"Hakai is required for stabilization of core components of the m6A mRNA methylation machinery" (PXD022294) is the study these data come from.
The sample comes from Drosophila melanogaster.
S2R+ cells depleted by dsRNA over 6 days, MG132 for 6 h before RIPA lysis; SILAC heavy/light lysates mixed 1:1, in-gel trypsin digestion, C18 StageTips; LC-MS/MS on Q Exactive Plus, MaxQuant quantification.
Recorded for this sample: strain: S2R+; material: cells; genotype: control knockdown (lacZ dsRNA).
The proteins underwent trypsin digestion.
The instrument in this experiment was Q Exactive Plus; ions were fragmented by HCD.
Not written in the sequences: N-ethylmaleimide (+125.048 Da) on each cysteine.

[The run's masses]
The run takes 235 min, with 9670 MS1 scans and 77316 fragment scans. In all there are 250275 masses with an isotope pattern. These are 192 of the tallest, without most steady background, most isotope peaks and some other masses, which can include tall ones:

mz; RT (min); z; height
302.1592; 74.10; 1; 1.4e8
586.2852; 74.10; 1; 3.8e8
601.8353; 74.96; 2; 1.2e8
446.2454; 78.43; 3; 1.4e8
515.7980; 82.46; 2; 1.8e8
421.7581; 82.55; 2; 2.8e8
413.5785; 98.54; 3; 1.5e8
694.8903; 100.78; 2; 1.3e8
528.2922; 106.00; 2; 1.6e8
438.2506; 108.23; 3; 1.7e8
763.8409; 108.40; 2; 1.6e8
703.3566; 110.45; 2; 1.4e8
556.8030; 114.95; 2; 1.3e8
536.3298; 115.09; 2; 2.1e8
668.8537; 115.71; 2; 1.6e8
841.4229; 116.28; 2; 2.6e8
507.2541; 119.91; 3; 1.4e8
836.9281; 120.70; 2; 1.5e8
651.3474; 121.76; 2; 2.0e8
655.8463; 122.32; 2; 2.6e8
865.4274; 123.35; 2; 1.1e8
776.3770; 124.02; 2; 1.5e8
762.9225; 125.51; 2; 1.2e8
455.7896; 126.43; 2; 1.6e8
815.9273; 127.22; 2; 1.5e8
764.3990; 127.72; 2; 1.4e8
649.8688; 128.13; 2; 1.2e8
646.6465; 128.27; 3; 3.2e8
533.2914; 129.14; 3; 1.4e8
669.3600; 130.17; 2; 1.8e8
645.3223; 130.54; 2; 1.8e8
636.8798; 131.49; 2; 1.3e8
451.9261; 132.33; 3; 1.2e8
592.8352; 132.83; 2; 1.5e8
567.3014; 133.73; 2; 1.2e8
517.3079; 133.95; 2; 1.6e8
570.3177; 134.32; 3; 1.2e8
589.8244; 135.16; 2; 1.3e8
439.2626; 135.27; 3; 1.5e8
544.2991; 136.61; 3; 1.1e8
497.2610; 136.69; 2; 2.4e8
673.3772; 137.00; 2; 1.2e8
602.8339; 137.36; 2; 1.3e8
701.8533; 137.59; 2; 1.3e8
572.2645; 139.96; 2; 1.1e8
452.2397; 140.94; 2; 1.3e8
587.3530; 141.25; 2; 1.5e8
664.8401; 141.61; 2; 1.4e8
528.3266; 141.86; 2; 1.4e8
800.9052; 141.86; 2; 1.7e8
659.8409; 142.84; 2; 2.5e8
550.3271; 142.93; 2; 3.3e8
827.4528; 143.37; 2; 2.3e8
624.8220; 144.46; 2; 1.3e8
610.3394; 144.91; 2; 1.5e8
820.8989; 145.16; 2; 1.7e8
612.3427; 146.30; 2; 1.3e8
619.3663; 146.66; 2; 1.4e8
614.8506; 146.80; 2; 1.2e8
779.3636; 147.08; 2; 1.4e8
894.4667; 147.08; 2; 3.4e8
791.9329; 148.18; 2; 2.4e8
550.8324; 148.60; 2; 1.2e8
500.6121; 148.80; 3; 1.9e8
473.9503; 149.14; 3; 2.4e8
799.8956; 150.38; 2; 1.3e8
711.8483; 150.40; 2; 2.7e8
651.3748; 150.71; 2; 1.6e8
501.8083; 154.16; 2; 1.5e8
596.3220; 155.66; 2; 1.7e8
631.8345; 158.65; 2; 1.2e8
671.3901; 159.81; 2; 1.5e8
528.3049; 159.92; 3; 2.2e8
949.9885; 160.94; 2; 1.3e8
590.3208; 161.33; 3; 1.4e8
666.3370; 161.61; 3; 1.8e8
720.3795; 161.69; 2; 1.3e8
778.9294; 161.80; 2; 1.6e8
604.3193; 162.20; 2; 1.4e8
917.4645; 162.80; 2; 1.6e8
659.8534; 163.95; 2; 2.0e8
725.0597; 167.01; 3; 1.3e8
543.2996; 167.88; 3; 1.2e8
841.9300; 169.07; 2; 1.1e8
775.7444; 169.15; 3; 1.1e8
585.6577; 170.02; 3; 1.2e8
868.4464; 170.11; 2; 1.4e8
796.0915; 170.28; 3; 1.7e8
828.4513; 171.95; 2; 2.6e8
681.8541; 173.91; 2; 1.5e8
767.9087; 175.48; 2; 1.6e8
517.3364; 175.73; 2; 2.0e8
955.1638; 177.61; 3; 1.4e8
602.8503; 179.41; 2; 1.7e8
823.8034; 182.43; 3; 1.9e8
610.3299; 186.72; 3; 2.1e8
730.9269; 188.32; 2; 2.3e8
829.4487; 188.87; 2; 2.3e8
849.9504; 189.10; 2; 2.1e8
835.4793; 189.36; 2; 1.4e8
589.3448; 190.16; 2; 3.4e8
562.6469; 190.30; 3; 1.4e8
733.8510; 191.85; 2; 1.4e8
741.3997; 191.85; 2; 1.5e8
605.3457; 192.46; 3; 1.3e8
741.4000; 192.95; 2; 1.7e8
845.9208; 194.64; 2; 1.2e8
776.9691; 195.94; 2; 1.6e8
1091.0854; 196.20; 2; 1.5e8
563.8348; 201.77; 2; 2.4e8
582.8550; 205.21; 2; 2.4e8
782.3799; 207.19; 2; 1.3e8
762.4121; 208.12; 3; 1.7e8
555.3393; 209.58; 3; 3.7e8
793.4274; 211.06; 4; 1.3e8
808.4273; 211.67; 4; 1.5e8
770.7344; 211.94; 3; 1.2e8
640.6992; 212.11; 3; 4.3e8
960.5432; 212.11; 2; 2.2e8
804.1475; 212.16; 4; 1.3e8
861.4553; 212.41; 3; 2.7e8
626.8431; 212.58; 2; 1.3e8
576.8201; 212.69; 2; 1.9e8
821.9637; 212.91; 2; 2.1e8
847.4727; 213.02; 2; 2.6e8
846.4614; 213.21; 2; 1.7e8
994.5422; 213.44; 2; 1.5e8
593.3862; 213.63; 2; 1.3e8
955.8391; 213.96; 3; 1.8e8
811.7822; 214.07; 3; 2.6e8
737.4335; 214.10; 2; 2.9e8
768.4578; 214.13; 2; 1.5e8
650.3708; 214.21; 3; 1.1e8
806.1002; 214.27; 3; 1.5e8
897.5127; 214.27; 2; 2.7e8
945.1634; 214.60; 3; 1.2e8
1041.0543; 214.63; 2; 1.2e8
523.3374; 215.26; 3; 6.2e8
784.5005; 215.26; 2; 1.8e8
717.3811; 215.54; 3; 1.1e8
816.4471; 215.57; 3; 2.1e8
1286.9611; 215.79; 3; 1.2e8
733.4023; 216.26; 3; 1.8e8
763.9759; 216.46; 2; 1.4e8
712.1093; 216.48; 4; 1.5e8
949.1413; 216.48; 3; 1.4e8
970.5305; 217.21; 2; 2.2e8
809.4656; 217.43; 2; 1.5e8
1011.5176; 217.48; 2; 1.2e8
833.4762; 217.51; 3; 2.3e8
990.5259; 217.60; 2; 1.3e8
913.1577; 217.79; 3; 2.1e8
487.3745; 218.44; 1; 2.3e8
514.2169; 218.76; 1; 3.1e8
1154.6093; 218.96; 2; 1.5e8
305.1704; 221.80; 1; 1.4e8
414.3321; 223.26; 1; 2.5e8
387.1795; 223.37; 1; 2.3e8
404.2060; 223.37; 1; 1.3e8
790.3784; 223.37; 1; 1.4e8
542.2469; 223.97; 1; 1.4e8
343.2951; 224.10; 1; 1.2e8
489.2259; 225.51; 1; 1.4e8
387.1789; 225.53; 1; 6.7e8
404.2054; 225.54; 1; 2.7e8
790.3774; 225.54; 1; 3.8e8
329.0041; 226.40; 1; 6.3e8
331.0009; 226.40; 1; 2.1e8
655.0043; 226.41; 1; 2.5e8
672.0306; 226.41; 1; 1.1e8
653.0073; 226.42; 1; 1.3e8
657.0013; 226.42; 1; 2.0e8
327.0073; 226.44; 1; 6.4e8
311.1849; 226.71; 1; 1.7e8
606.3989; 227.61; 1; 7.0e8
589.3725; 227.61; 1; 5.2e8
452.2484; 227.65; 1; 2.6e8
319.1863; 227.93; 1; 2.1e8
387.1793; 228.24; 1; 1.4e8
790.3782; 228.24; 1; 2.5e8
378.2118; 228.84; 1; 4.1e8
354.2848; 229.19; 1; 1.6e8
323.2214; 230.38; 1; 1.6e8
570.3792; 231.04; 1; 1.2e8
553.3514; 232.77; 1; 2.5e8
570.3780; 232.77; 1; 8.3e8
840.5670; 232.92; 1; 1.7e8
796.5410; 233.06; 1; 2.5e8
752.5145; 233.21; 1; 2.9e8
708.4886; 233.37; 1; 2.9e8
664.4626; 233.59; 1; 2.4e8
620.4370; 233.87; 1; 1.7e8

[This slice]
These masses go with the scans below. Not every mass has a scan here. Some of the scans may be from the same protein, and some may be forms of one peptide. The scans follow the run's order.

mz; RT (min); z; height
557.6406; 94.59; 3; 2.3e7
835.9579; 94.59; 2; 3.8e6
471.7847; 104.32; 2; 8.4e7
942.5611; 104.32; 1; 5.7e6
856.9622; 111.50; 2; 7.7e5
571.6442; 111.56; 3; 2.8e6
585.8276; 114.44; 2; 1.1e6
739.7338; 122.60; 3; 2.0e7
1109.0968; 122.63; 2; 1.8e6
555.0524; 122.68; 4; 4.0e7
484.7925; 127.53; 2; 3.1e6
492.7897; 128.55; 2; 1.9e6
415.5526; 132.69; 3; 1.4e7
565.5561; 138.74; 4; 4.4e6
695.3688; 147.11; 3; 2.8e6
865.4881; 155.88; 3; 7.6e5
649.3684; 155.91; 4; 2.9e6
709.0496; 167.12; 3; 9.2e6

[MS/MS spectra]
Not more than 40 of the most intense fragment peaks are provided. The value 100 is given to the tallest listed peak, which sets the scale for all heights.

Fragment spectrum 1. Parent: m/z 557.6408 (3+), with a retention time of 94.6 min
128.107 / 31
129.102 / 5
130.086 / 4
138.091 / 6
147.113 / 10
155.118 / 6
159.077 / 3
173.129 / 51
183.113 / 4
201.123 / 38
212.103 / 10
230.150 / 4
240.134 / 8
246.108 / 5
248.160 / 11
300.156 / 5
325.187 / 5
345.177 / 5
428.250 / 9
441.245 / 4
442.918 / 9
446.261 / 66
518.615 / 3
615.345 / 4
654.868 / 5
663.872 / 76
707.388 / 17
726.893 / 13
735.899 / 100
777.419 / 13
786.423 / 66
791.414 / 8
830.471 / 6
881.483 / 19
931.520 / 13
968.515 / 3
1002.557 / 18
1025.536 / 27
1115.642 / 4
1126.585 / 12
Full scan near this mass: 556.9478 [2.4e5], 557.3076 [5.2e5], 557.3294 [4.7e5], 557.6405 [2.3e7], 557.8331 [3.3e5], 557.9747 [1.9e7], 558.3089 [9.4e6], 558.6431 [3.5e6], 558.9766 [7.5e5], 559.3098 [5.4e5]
Peptide call: VTGSPNLATLRDPTTK
Reliability: 99%
Runners-up: -
From: Staphylococcal nuclease domain-containing protein 1 (Tudor-SN, Q9W0S7)
Identified fragments:
| m/z | ion |
|---|---|
| 129.102 | y1-H2O |
| 130.086 | y1-NH3 |
| 147.113 | y1 |
| 159.077 | int TG |
| 173.129 | a2 |
| 183.113 | b2-H2O |
| 201.123 | b2 |
| 212.103 | int PN |
| 230.150 | a3 |
| 240.134 | b3-H2O |
| 246.108 | int TGS |
| 248.160 | y2 |
| 300.156 | int PTT |
| 325.187 | int PNL |
| 345.177 | b4 |
| 428.250 | y4-H2O |
| 446.261 | y4 |
| 615.345 | y11(2+) |
| 654.868 | y12-H2O(2+) |
| 663.872 | y12(2+) |
| 707.388 | y13(2+) |
| 726.893 | y14-H2O(2+) |
| 735.899 | y14(2+) |
| 777.419 | y15-H2O(2+) |
| 786.423 | y15(2+) |
| 830.471 | y7 |
| 931.520 | y8 |
| 1002.557 | y9 |
| 1115.642 | y10 |

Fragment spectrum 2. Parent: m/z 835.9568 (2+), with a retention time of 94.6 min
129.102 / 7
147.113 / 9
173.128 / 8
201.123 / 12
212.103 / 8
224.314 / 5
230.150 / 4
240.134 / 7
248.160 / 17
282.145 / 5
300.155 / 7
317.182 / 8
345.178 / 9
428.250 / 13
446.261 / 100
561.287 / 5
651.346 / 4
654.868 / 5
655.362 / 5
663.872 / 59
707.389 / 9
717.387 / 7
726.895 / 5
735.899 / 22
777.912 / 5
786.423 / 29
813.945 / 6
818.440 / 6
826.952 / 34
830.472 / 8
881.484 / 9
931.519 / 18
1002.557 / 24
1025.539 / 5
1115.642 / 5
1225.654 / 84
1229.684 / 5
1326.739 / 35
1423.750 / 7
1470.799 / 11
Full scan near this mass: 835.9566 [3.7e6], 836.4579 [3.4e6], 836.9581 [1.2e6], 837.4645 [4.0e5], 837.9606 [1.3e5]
Same neutral mass as scan 1, in a different charge state and at about the same time. Shared peaks include scan 1's y7, y8, y9, y10, y12(2+), y13(2+), y14(2+) and y15(2+).
Peptide call: VTGSPNLATLRDPTTK
Reliability: 99%
Runners-up: -
From: Staphylococcal nuclease domain-containing protein 1 (Tudor-SN, Q9W0S7)
Identified fragments:
| m/z | ion |
|---|---|
| 129.102 | y1-H2O |
| 147.113 | y1 |
| 173.128 | a2 |
| 201.123 | b2 |
| 212.103 | int PN |
| 230.150 | a3 |
| 240.134 | b3-H2O |
| 248.160 | y2 |
| 282.145 | int PTT-H2O |
| 300.155 | int PTT |
| 317.182 | a4 |
| 345.178 | b4 |
| 428.250 | y4-H2O |
| 446.261 | y4 |
| 561.287 | y5 |
| 651.346 | b7-H2O |
| 654.868 | y12-H2O(2+) |
| 655.362 | y12-NH3(2+) |
| 663.872 | y12(2+) |
| 707.389 | y13(2+) |
| 717.387 | y6 |
| 726.895 | y14-H2O(2+) |
| 735.899 | y14(2+) |
| 777.912 | y15-NH3(2+) |
| 786.423 | y15(2+) |
| 826.952 | p-H2O(2+) |
| 830.472 | y7 |
| 931.519 | y8 |
| 1002.557 | y9 |
| 1115.642 | y10 |
| 1225.654 | b12 |
| 1229.684 | y11 |
| 1326.739 | y12 |
| 1423.750 | b14 |
| 1470.799 | y14 |

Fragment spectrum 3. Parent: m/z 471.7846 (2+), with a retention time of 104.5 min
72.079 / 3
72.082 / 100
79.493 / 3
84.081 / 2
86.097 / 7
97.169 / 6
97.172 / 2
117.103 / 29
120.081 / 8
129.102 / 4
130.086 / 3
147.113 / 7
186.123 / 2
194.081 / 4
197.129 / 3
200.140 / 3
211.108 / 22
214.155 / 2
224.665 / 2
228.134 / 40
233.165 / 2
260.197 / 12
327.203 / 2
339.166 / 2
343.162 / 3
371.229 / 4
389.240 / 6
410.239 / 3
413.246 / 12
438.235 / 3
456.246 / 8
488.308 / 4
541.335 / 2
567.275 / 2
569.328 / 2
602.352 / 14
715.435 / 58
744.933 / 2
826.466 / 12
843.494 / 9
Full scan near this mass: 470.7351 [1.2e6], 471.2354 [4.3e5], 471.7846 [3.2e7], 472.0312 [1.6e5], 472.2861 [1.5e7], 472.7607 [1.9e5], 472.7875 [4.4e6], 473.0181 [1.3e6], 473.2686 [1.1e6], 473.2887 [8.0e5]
Peptide call: VQLNVELK
Reliability: 99%
Runners-up: -
From: Staphylococcal nuclease domain-containing protein 1 (Tudor-SN, Q9W0S7)
Identified fragments:
| m/z | ion |
|---|---|
| 72.082 | imm V |
| 84.081 | imm K-NH3 |
| 86.097 | imm L/I |
| 129.102 | y1-H2O |
| 130.086 | y1-NH3 |
| 147.113 | y1 |
| 200.140 | a2 |
| 211.108 | b2-NH3 |
| 228.134 | b2 |
| 260.197 | y2 |
| 327.203 | int LNV |
| 343.162 | int NVE |
| 371.229 | y3-H2O |
| 389.240 | y3 |
| 413.246 | y7-H2O(2+) |
| 438.235 | b4-NH3 |
| 456.246 | int LNVE |
| 488.308 | y4 |
| 602.352 | y5 |
| 715.435 | y6 |
| 826.466 | y7-NH3 |
| 843.494 | y7 |

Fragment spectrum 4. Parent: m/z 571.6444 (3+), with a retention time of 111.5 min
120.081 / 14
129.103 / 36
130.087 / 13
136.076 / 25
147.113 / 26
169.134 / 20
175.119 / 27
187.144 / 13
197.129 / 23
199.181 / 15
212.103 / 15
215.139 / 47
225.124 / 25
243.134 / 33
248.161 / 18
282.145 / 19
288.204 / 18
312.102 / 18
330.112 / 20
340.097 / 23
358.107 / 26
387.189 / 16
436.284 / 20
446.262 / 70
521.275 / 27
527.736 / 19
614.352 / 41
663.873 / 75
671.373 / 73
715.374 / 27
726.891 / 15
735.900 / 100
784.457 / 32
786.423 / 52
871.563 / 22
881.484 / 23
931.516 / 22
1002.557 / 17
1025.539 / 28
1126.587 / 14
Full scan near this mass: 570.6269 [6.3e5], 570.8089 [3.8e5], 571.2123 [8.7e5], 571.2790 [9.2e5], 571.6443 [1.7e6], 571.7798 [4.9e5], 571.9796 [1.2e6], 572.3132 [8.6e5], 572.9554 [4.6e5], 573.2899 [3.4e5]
Compared with scan 1, the neutral mass is about 42.01 Da heavier. The peaks in common include scan 1's y1, y2, y4, y8, y9, y12(2+), y14(2+) and y15(2+). Moved by the same mass: scan 1's b2 to 243.134, b4 to 387.189.
Peptide call: [Acetyl]-VTGSPNLATLRDPTTK
Reliability: 85%
Runners-up: -
From: Staphylococcal nuclease domain-containing protein 1 (Tudor-SN, Q9W0S7)
Identified fragments:
| m/z | ion |
|---|---|
| 129.103 | y1-H2O |
| 130.087 | y1-NH3 |
| 147.113 | y1 |
| 212.103 | int PN |
| 215.139 | a2 |
| 225.124 | b2-H2O |
| 243.134 | b2 |
| 248.161 | y2 |
| 282.145 | b3-H2O |
| 387.189 | b4 |
| 446.262 | y4 |
| 663.873 | y12(2+) |
| 726.891 | y14-H2O(2+) |
| 735.900 | y14(2+) |
| 786.423 | y15(2+) |
| 931.516 | y8 |
| 1002.557 | y9 |

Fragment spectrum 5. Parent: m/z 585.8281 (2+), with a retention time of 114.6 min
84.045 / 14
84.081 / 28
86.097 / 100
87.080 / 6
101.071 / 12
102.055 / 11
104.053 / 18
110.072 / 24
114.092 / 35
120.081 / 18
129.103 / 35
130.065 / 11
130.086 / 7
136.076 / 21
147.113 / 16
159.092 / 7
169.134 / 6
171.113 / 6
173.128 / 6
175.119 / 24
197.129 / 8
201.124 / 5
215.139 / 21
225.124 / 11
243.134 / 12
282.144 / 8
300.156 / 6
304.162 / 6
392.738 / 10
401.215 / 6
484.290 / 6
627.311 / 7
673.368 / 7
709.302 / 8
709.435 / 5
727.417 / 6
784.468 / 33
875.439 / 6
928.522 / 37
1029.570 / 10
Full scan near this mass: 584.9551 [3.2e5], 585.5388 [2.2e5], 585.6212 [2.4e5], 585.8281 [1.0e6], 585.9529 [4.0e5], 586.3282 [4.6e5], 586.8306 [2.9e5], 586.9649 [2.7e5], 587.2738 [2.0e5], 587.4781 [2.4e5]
Peptide call: [Acetyl]-VTGSPNLATLR
Reliability: 75%
Runners-up: -
From: Staphylococcal nuclease domain-containing protein 1 (Tudor-SN, Q9W0S7), if the peptide is right
Identified fragments:
| m/z | ion |
|---|---|
| 86.097 | imm L/I |
| 114.092 | a1 |
| 175.119 | y1 |
| 215.139 | a2 |
| 225.124 | b2-H2O |
| 243.134 | b2 |
| 282.144 | b3-H2O |
| 300.156 | b3 |
| 392.738 | y7(2+) |
| 784.468 | y7 |
| 928.522 | y9 |
| 1029.570 | y10 |

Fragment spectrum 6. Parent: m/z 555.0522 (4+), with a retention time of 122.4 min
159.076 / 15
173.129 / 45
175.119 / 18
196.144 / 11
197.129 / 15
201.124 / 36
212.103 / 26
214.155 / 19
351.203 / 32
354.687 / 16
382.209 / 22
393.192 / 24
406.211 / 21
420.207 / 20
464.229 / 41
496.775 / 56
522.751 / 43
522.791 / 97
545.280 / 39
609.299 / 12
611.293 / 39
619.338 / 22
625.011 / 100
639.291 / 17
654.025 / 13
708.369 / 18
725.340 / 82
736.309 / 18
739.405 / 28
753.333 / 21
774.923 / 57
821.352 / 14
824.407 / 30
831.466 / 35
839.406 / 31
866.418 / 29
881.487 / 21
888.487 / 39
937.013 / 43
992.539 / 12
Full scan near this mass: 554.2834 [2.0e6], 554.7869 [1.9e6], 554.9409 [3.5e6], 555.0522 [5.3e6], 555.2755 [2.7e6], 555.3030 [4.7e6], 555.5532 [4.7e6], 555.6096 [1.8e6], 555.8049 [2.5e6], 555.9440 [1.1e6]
Against scan 1, this peptide measures about 546.28 Da heavier. The peaks in common include scan 1's b2. Shifted by that mass, divided by the ion's charge: that scan's y4 to 992.539 (y9 here), y11(2+) to 888.487 (y16(2+) here), y12(2+) to 937.013 (y17(2+) here).
Peptide call: VTGSPNLATLRDPTTKVDFGK
Reliability: 90%
Runners-up: -
From: Staphylococcal nuclease domain-containing protein 1 (Tudor-SN, Q9W0S7)
Identified fragments:
| m/z | ion |
|---|---|
| 159.076 | int TG |
| 173.129 | a2 |
| 201.124 | b2 |
| 212.103 | int PN |
| 351.203 | y3 |
| 496.775 | y9(2+) |
| 545.280 | y10-H2O(2+) |
| 625.011 | y17(3+) |
| 654.025 | y18(3+) |
| 739.405 | y13(2+) |
| 774.923 | y14(2+) |
| 831.466 | y15(2+) |
| 888.487 | y16(2+) |
| 937.013 | y17(2+) |
| 992.539 | y9 |
Likely co-fragmented peptide: HKEVDVMVNFASMR (3+, m/z 554.94): y1 175.119, y3 393.192, y4 464.229, b5 609.299, b6 708.369, y6 725.340, y7 824.407, b7 839.406

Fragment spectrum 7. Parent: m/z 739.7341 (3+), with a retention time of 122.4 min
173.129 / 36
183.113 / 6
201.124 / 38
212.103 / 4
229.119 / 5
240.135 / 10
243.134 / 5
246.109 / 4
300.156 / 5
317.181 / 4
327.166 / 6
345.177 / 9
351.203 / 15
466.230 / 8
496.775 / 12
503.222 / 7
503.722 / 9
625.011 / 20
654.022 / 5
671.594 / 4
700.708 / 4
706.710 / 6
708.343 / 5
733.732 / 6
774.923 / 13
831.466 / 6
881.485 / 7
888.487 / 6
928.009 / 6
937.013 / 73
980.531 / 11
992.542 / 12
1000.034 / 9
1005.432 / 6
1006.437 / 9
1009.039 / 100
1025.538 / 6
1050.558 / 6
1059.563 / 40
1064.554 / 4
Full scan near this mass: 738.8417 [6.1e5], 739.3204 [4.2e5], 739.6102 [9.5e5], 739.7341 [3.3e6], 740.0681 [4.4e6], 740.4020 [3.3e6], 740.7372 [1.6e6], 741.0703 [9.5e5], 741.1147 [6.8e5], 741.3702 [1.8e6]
Same neutral mass as scan 6, at another charge and at about the same time. Recurring here: scan 6's y3, y9, y9(2+), y14(2+), y15(2+), y16(2+), y17(2+) and y18(3+).
Peptide call: VTGSPNLATLRDPTTKVDFGK
Reliability: 99%
Runners-up: -
From: Staphylococcal nuclease domain-containing protein 1 (Tudor-SN, Q9W0S7)
Identified fragments:
| m/z | ion |
|---|---|
| 173.129 | a2 |
| 183.113 | b2-H2O |
| 201.124 | b2 |
| 212.103 | int PN |
| 240.135 | b3-H2O |
| 246.109 | int TGS |
| 300.156 | int PTT |
| 317.181 | a4 |
| 327.166 | b4-H2O |
| 345.177 | b4 |
| 351.203 | y3 |
| 466.230 | y4 |
| 496.775 | y9(2+) |
| 654.022 | y18(3+) |
| 706.710 | y20(3+) |
| 733.732 | p-H2O(3+) |
| 774.923 | y14(2+) |
| 831.466 | y15(2+) |
| 888.487 | y16(2+) |
| 928.009 | y17-H2O(2+) |
| 937.013 | y17(2+) |
| 980.531 | y18(2+) |
| 992.542 | y9 |
| 1000.034 | y19-H2O(2+) |
| 1009.039 | y19(2+) |
| 1050.558 | y20-H2O(2+) |
| 1059.563 | y20(2+) |

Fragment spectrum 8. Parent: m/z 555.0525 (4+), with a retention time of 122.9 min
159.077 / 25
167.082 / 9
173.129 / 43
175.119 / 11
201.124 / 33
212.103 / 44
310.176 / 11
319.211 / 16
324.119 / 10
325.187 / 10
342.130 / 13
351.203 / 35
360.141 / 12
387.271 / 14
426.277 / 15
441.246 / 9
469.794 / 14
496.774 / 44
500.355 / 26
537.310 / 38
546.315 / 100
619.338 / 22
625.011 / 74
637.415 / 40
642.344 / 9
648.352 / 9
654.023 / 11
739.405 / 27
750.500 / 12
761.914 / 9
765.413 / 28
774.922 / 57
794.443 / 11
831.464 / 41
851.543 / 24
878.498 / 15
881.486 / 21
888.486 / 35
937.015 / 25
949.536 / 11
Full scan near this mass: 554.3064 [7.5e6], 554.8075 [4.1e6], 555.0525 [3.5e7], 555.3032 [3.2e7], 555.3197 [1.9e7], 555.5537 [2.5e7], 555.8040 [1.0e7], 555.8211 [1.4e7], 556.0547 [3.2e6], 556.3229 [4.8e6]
Same neutral mass as scan 7, at another charge and at about the same time. Recurring here: that scan's b2, y3, y9(2+), y14(2+), y15(2+), y16(2+), y17(2+) and y18(3+).
Peptide call: VTGSPNLATLRDPTTKVDFGK
Reliability: 99%
Runners-up: -
From: Staphylococcal nuclease domain-containing protein 1 (Tudor-SN, Q9W0S7)
Identified fragments:
| m/z | ion |
|---|---|
| 159.077 | int TG |
| 173.129 | a2 |
| 201.124 | b2 |
| 212.103 | int PN |
| 325.187 | int PNL |
| 351.203 | y3 |
| 496.774 | y9(2+) |
| 625.011 | y17(3+) |
| 642.344 | int PTTKVD |
| 654.023 | y18(3+) |
| 739.405 | y13(2+) |
| 774.922 | y14(2+) |
| 794.443 | y7 |
| 831.464 | y15(2+) |
| 888.486 | y16(2+) |
| 937.015 | y17(2+) |

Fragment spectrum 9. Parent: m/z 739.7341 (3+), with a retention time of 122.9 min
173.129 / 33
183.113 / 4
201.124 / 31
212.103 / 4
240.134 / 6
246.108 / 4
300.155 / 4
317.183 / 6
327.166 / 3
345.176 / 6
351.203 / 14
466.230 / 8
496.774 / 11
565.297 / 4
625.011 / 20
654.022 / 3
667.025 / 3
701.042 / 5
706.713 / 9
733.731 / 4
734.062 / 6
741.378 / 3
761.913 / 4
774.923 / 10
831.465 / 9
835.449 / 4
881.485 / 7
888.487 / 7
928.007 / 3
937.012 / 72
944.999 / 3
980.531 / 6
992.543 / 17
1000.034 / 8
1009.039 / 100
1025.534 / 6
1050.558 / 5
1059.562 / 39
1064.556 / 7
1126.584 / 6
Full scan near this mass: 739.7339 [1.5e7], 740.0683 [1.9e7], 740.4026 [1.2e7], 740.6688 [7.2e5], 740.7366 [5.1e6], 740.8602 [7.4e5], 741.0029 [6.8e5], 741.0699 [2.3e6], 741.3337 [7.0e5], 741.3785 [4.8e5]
The same precursor as scan 7 and at about the same time. Shared peaks include scan 7's y15(2+), y16(2+), y17(2+), y18(2+), y18(3+), y19(2+), y20(2+) and y20(3+).
Peptide call: VTGSPNLATLRDPTTKVDFGK
Reliability: 99%
Runners-up: -
From: Staphylococcal nuclease domain-containing protein 1 (Tudor-SN, Q9W0S7)
Identified fragments:
| m/z | ion |
|---|---|
| 173.129 | a2 |
| 183.113 | b2-H2O |
| 201.124 | b2 |
| 212.103 | int PN |
| 240.134 | b3-H2O |
| 246.108 | int TGS |
| 300.155 | int PTT |
| 317.183 | a4 |
| 327.166 | b4-H2O |
| 345.176 | b4 |
| 351.203 | y3 |
| 466.230 | y4 |
| 496.774 | y9(2+) |
| 565.297 | y5 |
| 654.022 | y18(3+) |
| 706.713 | y20(3+) |
| 733.731 | p-H2O(3+) |
| 734.062 | p-NH3(3+) |
| 774.923 | y14(2+) |
| 831.465 | y15(2+) |
| 888.487 | y16(2+) |
| 928.007 | y17-H2O(2+) |
| 937.012 | y17(2+) |
| 980.531 | y18(2+) |
| 992.543 | y9 |
| 1000.034 | y19-H2O(2+) |
| 1009.039 | y19(2+) |
| 1050.558 | y20-H2O(2+) |
| 1059.562 | y20(2+) |

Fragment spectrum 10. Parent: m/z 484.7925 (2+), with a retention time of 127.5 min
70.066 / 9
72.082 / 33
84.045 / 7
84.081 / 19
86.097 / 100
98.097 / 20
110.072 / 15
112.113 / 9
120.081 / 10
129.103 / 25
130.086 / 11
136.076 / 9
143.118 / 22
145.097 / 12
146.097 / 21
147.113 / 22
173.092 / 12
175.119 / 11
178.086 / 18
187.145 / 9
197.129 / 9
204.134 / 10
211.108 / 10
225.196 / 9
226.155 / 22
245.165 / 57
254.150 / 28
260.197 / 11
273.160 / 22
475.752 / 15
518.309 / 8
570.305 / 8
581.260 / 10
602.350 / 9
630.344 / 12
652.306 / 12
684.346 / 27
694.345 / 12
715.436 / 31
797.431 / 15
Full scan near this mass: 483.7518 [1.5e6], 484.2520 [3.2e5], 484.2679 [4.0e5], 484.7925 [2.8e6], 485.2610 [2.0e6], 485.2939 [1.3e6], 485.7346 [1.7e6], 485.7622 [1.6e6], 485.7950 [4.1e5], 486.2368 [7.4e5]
Against scan 3, the neutral mass is about 26.02 Da heavier. Shared peaks include scan 3's y1, y2, y5 and y6. Moved by the same mass: scan 3's b2 to 254.150.
Peptide call: [Delta:H(2)C(2)]-VQLNVELK
Reliability: 85%
Runners-up: -
From: Staphylococcal nuclease domain-containing protein 1 (Tudor-SN, Q9W0S7)
Identified fragments:
| m/z | ion |
|---|---|
| 72.082 | imm V |
| 84.045 | imm E-H2O |
| 84.081 | imm K-NH3 |
| 86.097 | imm L/I |
| 98.097 | a1 |
| 129.103 | y1-H2O |
| 130.086 | y1-NH3 |
| 147.113 | y1 |
| 226.155 | a2 |
| 254.150 | b2 |
| 260.197 | y2 |
| 602.350 | y5 |
| 715.436 | y6 |

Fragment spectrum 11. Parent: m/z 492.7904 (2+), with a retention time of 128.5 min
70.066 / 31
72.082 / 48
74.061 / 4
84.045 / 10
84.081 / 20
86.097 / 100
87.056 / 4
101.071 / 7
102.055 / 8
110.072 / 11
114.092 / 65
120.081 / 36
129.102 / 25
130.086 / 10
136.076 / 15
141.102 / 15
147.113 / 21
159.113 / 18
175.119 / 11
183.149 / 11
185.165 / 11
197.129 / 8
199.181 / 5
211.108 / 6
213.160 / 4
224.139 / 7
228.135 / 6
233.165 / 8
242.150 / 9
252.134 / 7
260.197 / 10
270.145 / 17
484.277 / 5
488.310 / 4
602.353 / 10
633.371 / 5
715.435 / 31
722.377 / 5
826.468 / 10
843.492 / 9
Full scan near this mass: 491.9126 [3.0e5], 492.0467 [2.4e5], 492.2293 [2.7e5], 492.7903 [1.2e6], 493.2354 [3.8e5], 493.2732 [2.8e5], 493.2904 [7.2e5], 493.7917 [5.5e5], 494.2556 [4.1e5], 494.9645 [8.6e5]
Relative to scan 3, the neutral mass is about 42.01 Da heavier. Recurring here: that scan's y1, y2, y4, y5, y6 and y7. Shifted by that mass: that scan's b2 to 270.145.
Peptide call: [Acetyl]-VQLNVELK
Reliability: 90%
Runners-up: -
From: Staphylococcal nuclease domain-containing protein 1 (Tudor-SN, Q9W0S7)
Identified fragments:
| m/z | ion |
|---|---|
| 72.082 | imm V |
| 84.045 | imm E-H2O |
| 84.081 | imm K-NH3 |
| 86.097 | imm L/I |
| 87.056 | imm N |
| 101.071 | imm Q |
| 102.055 | imm E |
| 114.092 | a1 |
| 129.102 | y1-H2O |
| 130.086 | y1-NH3 |
| 147.113 | y1 |
| 228.135 | int LN |
| 242.150 | a2 |
| 252.134 | b2-H2O |
| 260.197 | y2 |
| 270.145 | b2 |
| 484.277 | p-NH3(2+) |
| 488.310 | y4 |
| 602.353 | y5 |
| 715.435 | y6 |
| 826.468 | y7-NH3 |
| 843.492 | y7 |

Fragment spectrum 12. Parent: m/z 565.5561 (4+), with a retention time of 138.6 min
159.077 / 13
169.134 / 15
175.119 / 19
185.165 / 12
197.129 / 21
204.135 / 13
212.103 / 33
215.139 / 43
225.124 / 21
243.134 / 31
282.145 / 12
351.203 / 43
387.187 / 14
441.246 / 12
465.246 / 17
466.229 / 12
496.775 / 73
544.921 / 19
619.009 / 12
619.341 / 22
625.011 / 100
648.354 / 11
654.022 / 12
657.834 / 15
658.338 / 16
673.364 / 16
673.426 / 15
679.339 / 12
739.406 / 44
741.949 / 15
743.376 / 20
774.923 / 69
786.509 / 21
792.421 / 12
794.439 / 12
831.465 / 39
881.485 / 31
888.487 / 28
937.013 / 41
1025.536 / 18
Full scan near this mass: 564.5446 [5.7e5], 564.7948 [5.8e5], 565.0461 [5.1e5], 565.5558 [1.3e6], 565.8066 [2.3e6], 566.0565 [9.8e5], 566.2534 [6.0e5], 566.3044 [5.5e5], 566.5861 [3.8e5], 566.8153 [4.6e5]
Relative to scan 8, the neutral mass is about 42.01 Da heavier. Recurring here: that scan's y9(2+), y13(2+), y14(2+), y15(2+), y16(2+), y17(2+), y17(3+) and y18(3+). Moved by the same mass: scan 8's b2 to 243.134.
Peptide call: [Acetyl]-VTGSPNLATLRDPTTKVDFGK
Reliability: 75%
Runners-up: -
From: Staphylococcal nuclease domain-containing protein 1 (Tudor-SN, Q9W0S7), if the peptide is right
Identified fragments:
| m/z | ion |
|---|---|
| 159.077 | int TG |
| 204.135 | y2 |
| 212.103 | int PN |
| 215.139 | a2 |
| 225.124 | b2-H2O |
| 243.134 | b2 |
| 282.145 | b3-H2O |
| 351.203 | y3 |
| 387.187 | b4 |
| 466.229 | y4 |
| 496.775 | y9(2+) |
| 625.011 | y17(3+) |
| 654.022 | y18(3+) |
| 739.406 | y13(2+) |
| 774.923 | y14(2+) |
| 794.439 | y7 |
| 831.465 | y15(2+) |
| 888.487 | y16(2+) |
| 937.013 | y17(2+) |

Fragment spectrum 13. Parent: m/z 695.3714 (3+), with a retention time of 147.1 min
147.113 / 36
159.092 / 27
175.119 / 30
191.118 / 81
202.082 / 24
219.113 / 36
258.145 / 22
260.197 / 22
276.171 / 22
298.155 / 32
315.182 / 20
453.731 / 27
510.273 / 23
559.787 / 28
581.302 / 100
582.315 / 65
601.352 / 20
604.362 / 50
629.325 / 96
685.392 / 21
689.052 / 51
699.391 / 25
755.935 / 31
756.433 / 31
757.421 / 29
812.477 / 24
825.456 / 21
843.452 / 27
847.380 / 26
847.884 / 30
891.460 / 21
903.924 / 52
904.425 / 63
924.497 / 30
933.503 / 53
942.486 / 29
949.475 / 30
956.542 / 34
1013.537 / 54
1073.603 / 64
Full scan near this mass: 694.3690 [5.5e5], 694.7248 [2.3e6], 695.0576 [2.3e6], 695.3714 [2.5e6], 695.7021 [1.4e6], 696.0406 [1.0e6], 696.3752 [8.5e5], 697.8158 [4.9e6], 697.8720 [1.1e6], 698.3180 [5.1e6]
Peptide call: AFSEDVLN[Deamidated]HKVQLNVELK
Reliability: 55%
Runners-up: AFSEDVLNHKVQ[Deamidated]LNVELK 5%; AFSEDVLNHKVQLN[Deamidated]VELK 5%
From: Staphylococcal nuclease domain-containing protein 1 (Tudor-SN, Q9W0S7), if the peptide is right
Identified fragments (top candidate):
| m/z | ion |
|---|---|
| 147.113 | y1 |
| 191.118 | a2 |
| 219.113 | b2 |
| 260.197 | y2 |
| 604.362 | y10(2+) |
| 924.497 | y16-H2O(2+) |
| 933.503 | y16(2+) |

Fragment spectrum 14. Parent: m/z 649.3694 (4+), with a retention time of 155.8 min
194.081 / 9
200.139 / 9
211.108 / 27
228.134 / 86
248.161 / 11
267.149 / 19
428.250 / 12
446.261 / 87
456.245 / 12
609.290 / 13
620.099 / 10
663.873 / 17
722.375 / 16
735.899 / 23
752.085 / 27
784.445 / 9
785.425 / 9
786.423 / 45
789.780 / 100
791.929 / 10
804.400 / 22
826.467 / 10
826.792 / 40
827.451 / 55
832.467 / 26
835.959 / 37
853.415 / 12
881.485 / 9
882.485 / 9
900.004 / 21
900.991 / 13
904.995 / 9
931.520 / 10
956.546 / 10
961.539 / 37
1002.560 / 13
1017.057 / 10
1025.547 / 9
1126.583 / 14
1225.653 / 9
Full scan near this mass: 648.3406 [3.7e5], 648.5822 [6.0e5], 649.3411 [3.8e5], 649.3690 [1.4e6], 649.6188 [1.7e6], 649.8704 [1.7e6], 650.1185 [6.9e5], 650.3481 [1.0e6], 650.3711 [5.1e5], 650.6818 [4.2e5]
Compared with scan 1, this peptide measures about 923.55 Da heavier. The peaks in common include scan 1's y2, y4, y8, y9, y12(2+), y14(2+) and y15(2+).
Peptide call: VQLNVELKVTGSPNLATLRDPTTK
Reliability: 99%
Runners-up: -
From: Staphylococcal nuclease domain-containing protein 1 (Tudor-SN, Q9W0S7)
Identified fragments:
| m/z | ion |
|---|---|
| 200.139 | a2 |
| 211.108 | b2-NH3 |
| 228.134 | b2 |
| 248.161 | y2 |
| 428.250 | y4-H2O |
| 446.261 | y4 |
| 456.245 | int LNVE |
| 663.873 | y12(2+) |
| 735.899 | y14(2+) |
| 752.085 | y21(3+) |
| 786.423 | y15(2+) |
| 789.780 | y22(3+) |
| 827.451 | y16-NH3(2+) |
| 832.467 | b16(2+) |
| 835.959 | y16(2+) |
| 900.004 | y17(2+) |
| 931.520 | y8 |
| 956.546 | y18(2+) |
| 1002.560 | y9 |

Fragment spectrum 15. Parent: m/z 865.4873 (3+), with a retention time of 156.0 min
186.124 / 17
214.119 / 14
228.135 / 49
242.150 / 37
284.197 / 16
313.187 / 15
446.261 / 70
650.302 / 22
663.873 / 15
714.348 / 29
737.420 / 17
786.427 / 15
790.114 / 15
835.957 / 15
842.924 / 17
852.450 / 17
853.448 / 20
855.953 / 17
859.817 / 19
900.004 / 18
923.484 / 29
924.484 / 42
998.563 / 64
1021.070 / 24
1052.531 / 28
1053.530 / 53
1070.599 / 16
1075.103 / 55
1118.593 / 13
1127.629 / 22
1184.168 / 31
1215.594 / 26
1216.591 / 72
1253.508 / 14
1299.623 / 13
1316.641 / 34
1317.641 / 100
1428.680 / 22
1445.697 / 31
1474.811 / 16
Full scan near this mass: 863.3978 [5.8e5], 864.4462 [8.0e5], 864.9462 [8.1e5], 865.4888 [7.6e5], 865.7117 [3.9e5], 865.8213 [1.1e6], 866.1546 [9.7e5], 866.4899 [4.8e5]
Same neutral mass as scan 14, in a different charge state and at about the same time. The peaks in common include scan 14's b2, y4, y12(2+), y15(2+), y16(2+) and y17(2+).
Peptide call: VQLNVELKVTGSPNLATLRDPTTK
Reliability: 90%
Runners-up: -
From: Staphylococcal nuclease domain-containing protein 1 (Tudor-SN, Q9W0S7)
Identified fragments:
| m/z | ion |
|---|---|
| 228.135 | b2 |
| 446.261 | y4 |
| 663.873 | y12(2+) |
| 786.427 | y15(2+) |
| 835.957 | y16(2+) |
| 859.817 | p-NH3(3+) |
| 900.004 | y17(2+) |
| 1021.070 | y19(2+) |
| 1070.599 | y20(2+) |
| 1075.103 | b20(2+) |
| 1127.629 | y21(2+) |
| 1184.168 | y22(2+) |

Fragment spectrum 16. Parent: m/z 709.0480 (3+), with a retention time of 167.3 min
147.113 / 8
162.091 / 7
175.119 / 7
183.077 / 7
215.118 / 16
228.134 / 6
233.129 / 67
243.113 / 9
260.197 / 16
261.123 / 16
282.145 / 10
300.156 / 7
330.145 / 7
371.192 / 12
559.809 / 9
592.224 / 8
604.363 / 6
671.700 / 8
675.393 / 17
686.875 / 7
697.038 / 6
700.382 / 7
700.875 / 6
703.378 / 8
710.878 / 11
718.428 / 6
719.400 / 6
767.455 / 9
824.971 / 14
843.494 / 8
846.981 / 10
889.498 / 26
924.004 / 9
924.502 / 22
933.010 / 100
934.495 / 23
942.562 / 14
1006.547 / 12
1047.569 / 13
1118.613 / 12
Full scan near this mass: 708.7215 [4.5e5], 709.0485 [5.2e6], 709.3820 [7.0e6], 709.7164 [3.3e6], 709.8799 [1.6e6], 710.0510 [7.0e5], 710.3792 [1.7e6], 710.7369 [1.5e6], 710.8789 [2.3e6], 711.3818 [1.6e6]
Relative to scan 11, this peptide measures about 1140.56 Da heavier. Shared peaks include scan 11's y1, y2 and y7.
Peptide call: [Acetyl]-AFSEDVLNHKVQLNVELK
Reliability: 80%
Runners-up: -
From: Staphylococcal nuclease domain-containing protein 1 (Tudor-SN, Q9W0S7), if the peptide is right
Identified fragments:
| m/z | ion |
|---|---|
| 147.113 | y1 |
| 228.134 | int LN |
| 233.129 | a2 |
| 243.113 | b2-H2O |
| 260.197 | y2 |
| 261.123 | b2 |
| 330.145 | b3-H2O |
| 592.224 | b5 |
| 604.363 | y10(2+) |
| 703.378 | p-NH3(3+) |
| 767.455 | y13(2+) |
| 824.971 | y14(2+) |
| 843.494 | y7 |
| 889.498 | y15(2+) |
| 924.004 | y16-H2O(2+) |
| 924.502 | y16-NH3(2+) |
| 933.010 | y16(2+) |
| 942.562 | y8 |
| 1006.547 | y17(2+) |

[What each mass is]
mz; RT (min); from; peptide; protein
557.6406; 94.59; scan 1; VTGSPNLATLRDPTTK; Tudor-SN
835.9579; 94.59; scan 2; VTGSPNLATLRDPTTK; Tudor-SN
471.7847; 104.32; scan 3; VQLNVELK; Tudor-SN
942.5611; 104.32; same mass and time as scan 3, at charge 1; VQLNVELK; Tudor-SN
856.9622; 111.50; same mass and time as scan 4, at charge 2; [Acetyl]-VTGSPNLATLRDPTTK; Tudor-SN
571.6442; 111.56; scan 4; [Acetyl]-VTGSPNLATLRDPTTK; Tudor-SN
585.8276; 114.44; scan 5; [Acetyl]-VTGSPNLATLR (uncertain); Tudor-SN, if the peptide is right
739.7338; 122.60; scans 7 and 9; VTGSPNLATLRDPTTKVDFGK; Tudor-SN
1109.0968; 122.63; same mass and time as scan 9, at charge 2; VTGSPNLATLRDPTTKVDFGK; Tudor-SN
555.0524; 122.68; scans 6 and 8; VTGSPNLATLRDPTTKVDFGK; Tudor-SN
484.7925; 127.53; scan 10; [Delta:H(2)C(2)]-VQLNVELK; Tudor-SN
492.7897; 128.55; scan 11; [Acetyl]-VQLNVELK; Tudor-SN
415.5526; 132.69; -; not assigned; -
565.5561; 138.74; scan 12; [Acetyl]-VTGSPNLATLRDPTTKVDFGK (uncertain); Tudor-SN, if the peptide is right
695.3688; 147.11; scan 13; AFSEDVLN[Deamidated]HKVQLNVELK (uncertain); Tudor-SN, if the peptide is right
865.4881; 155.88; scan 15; VQLNVELKVTGSPNLATLRDPTTK; Tudor-SN
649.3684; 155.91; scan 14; VQLNVELKVTGSPNLATLRDPTTK; Tudor-SN
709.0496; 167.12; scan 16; [Acetyl]-AFSEDVLNHKVQLNVELK (uncertain); Tudor-SN, if the peptide is right

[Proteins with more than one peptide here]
- Scans 1, 2, 3, 4, 6, 7, 8, 9, 10, 11, 14 and 15: 4 peptides of Staphylococcal nuclease domain-containing protein 1 (Tudor-SN, Q9W0S7). These scans cover residues 844-872 of its 926 residues. Scans 5, 12, 13 and 16 may belong here too.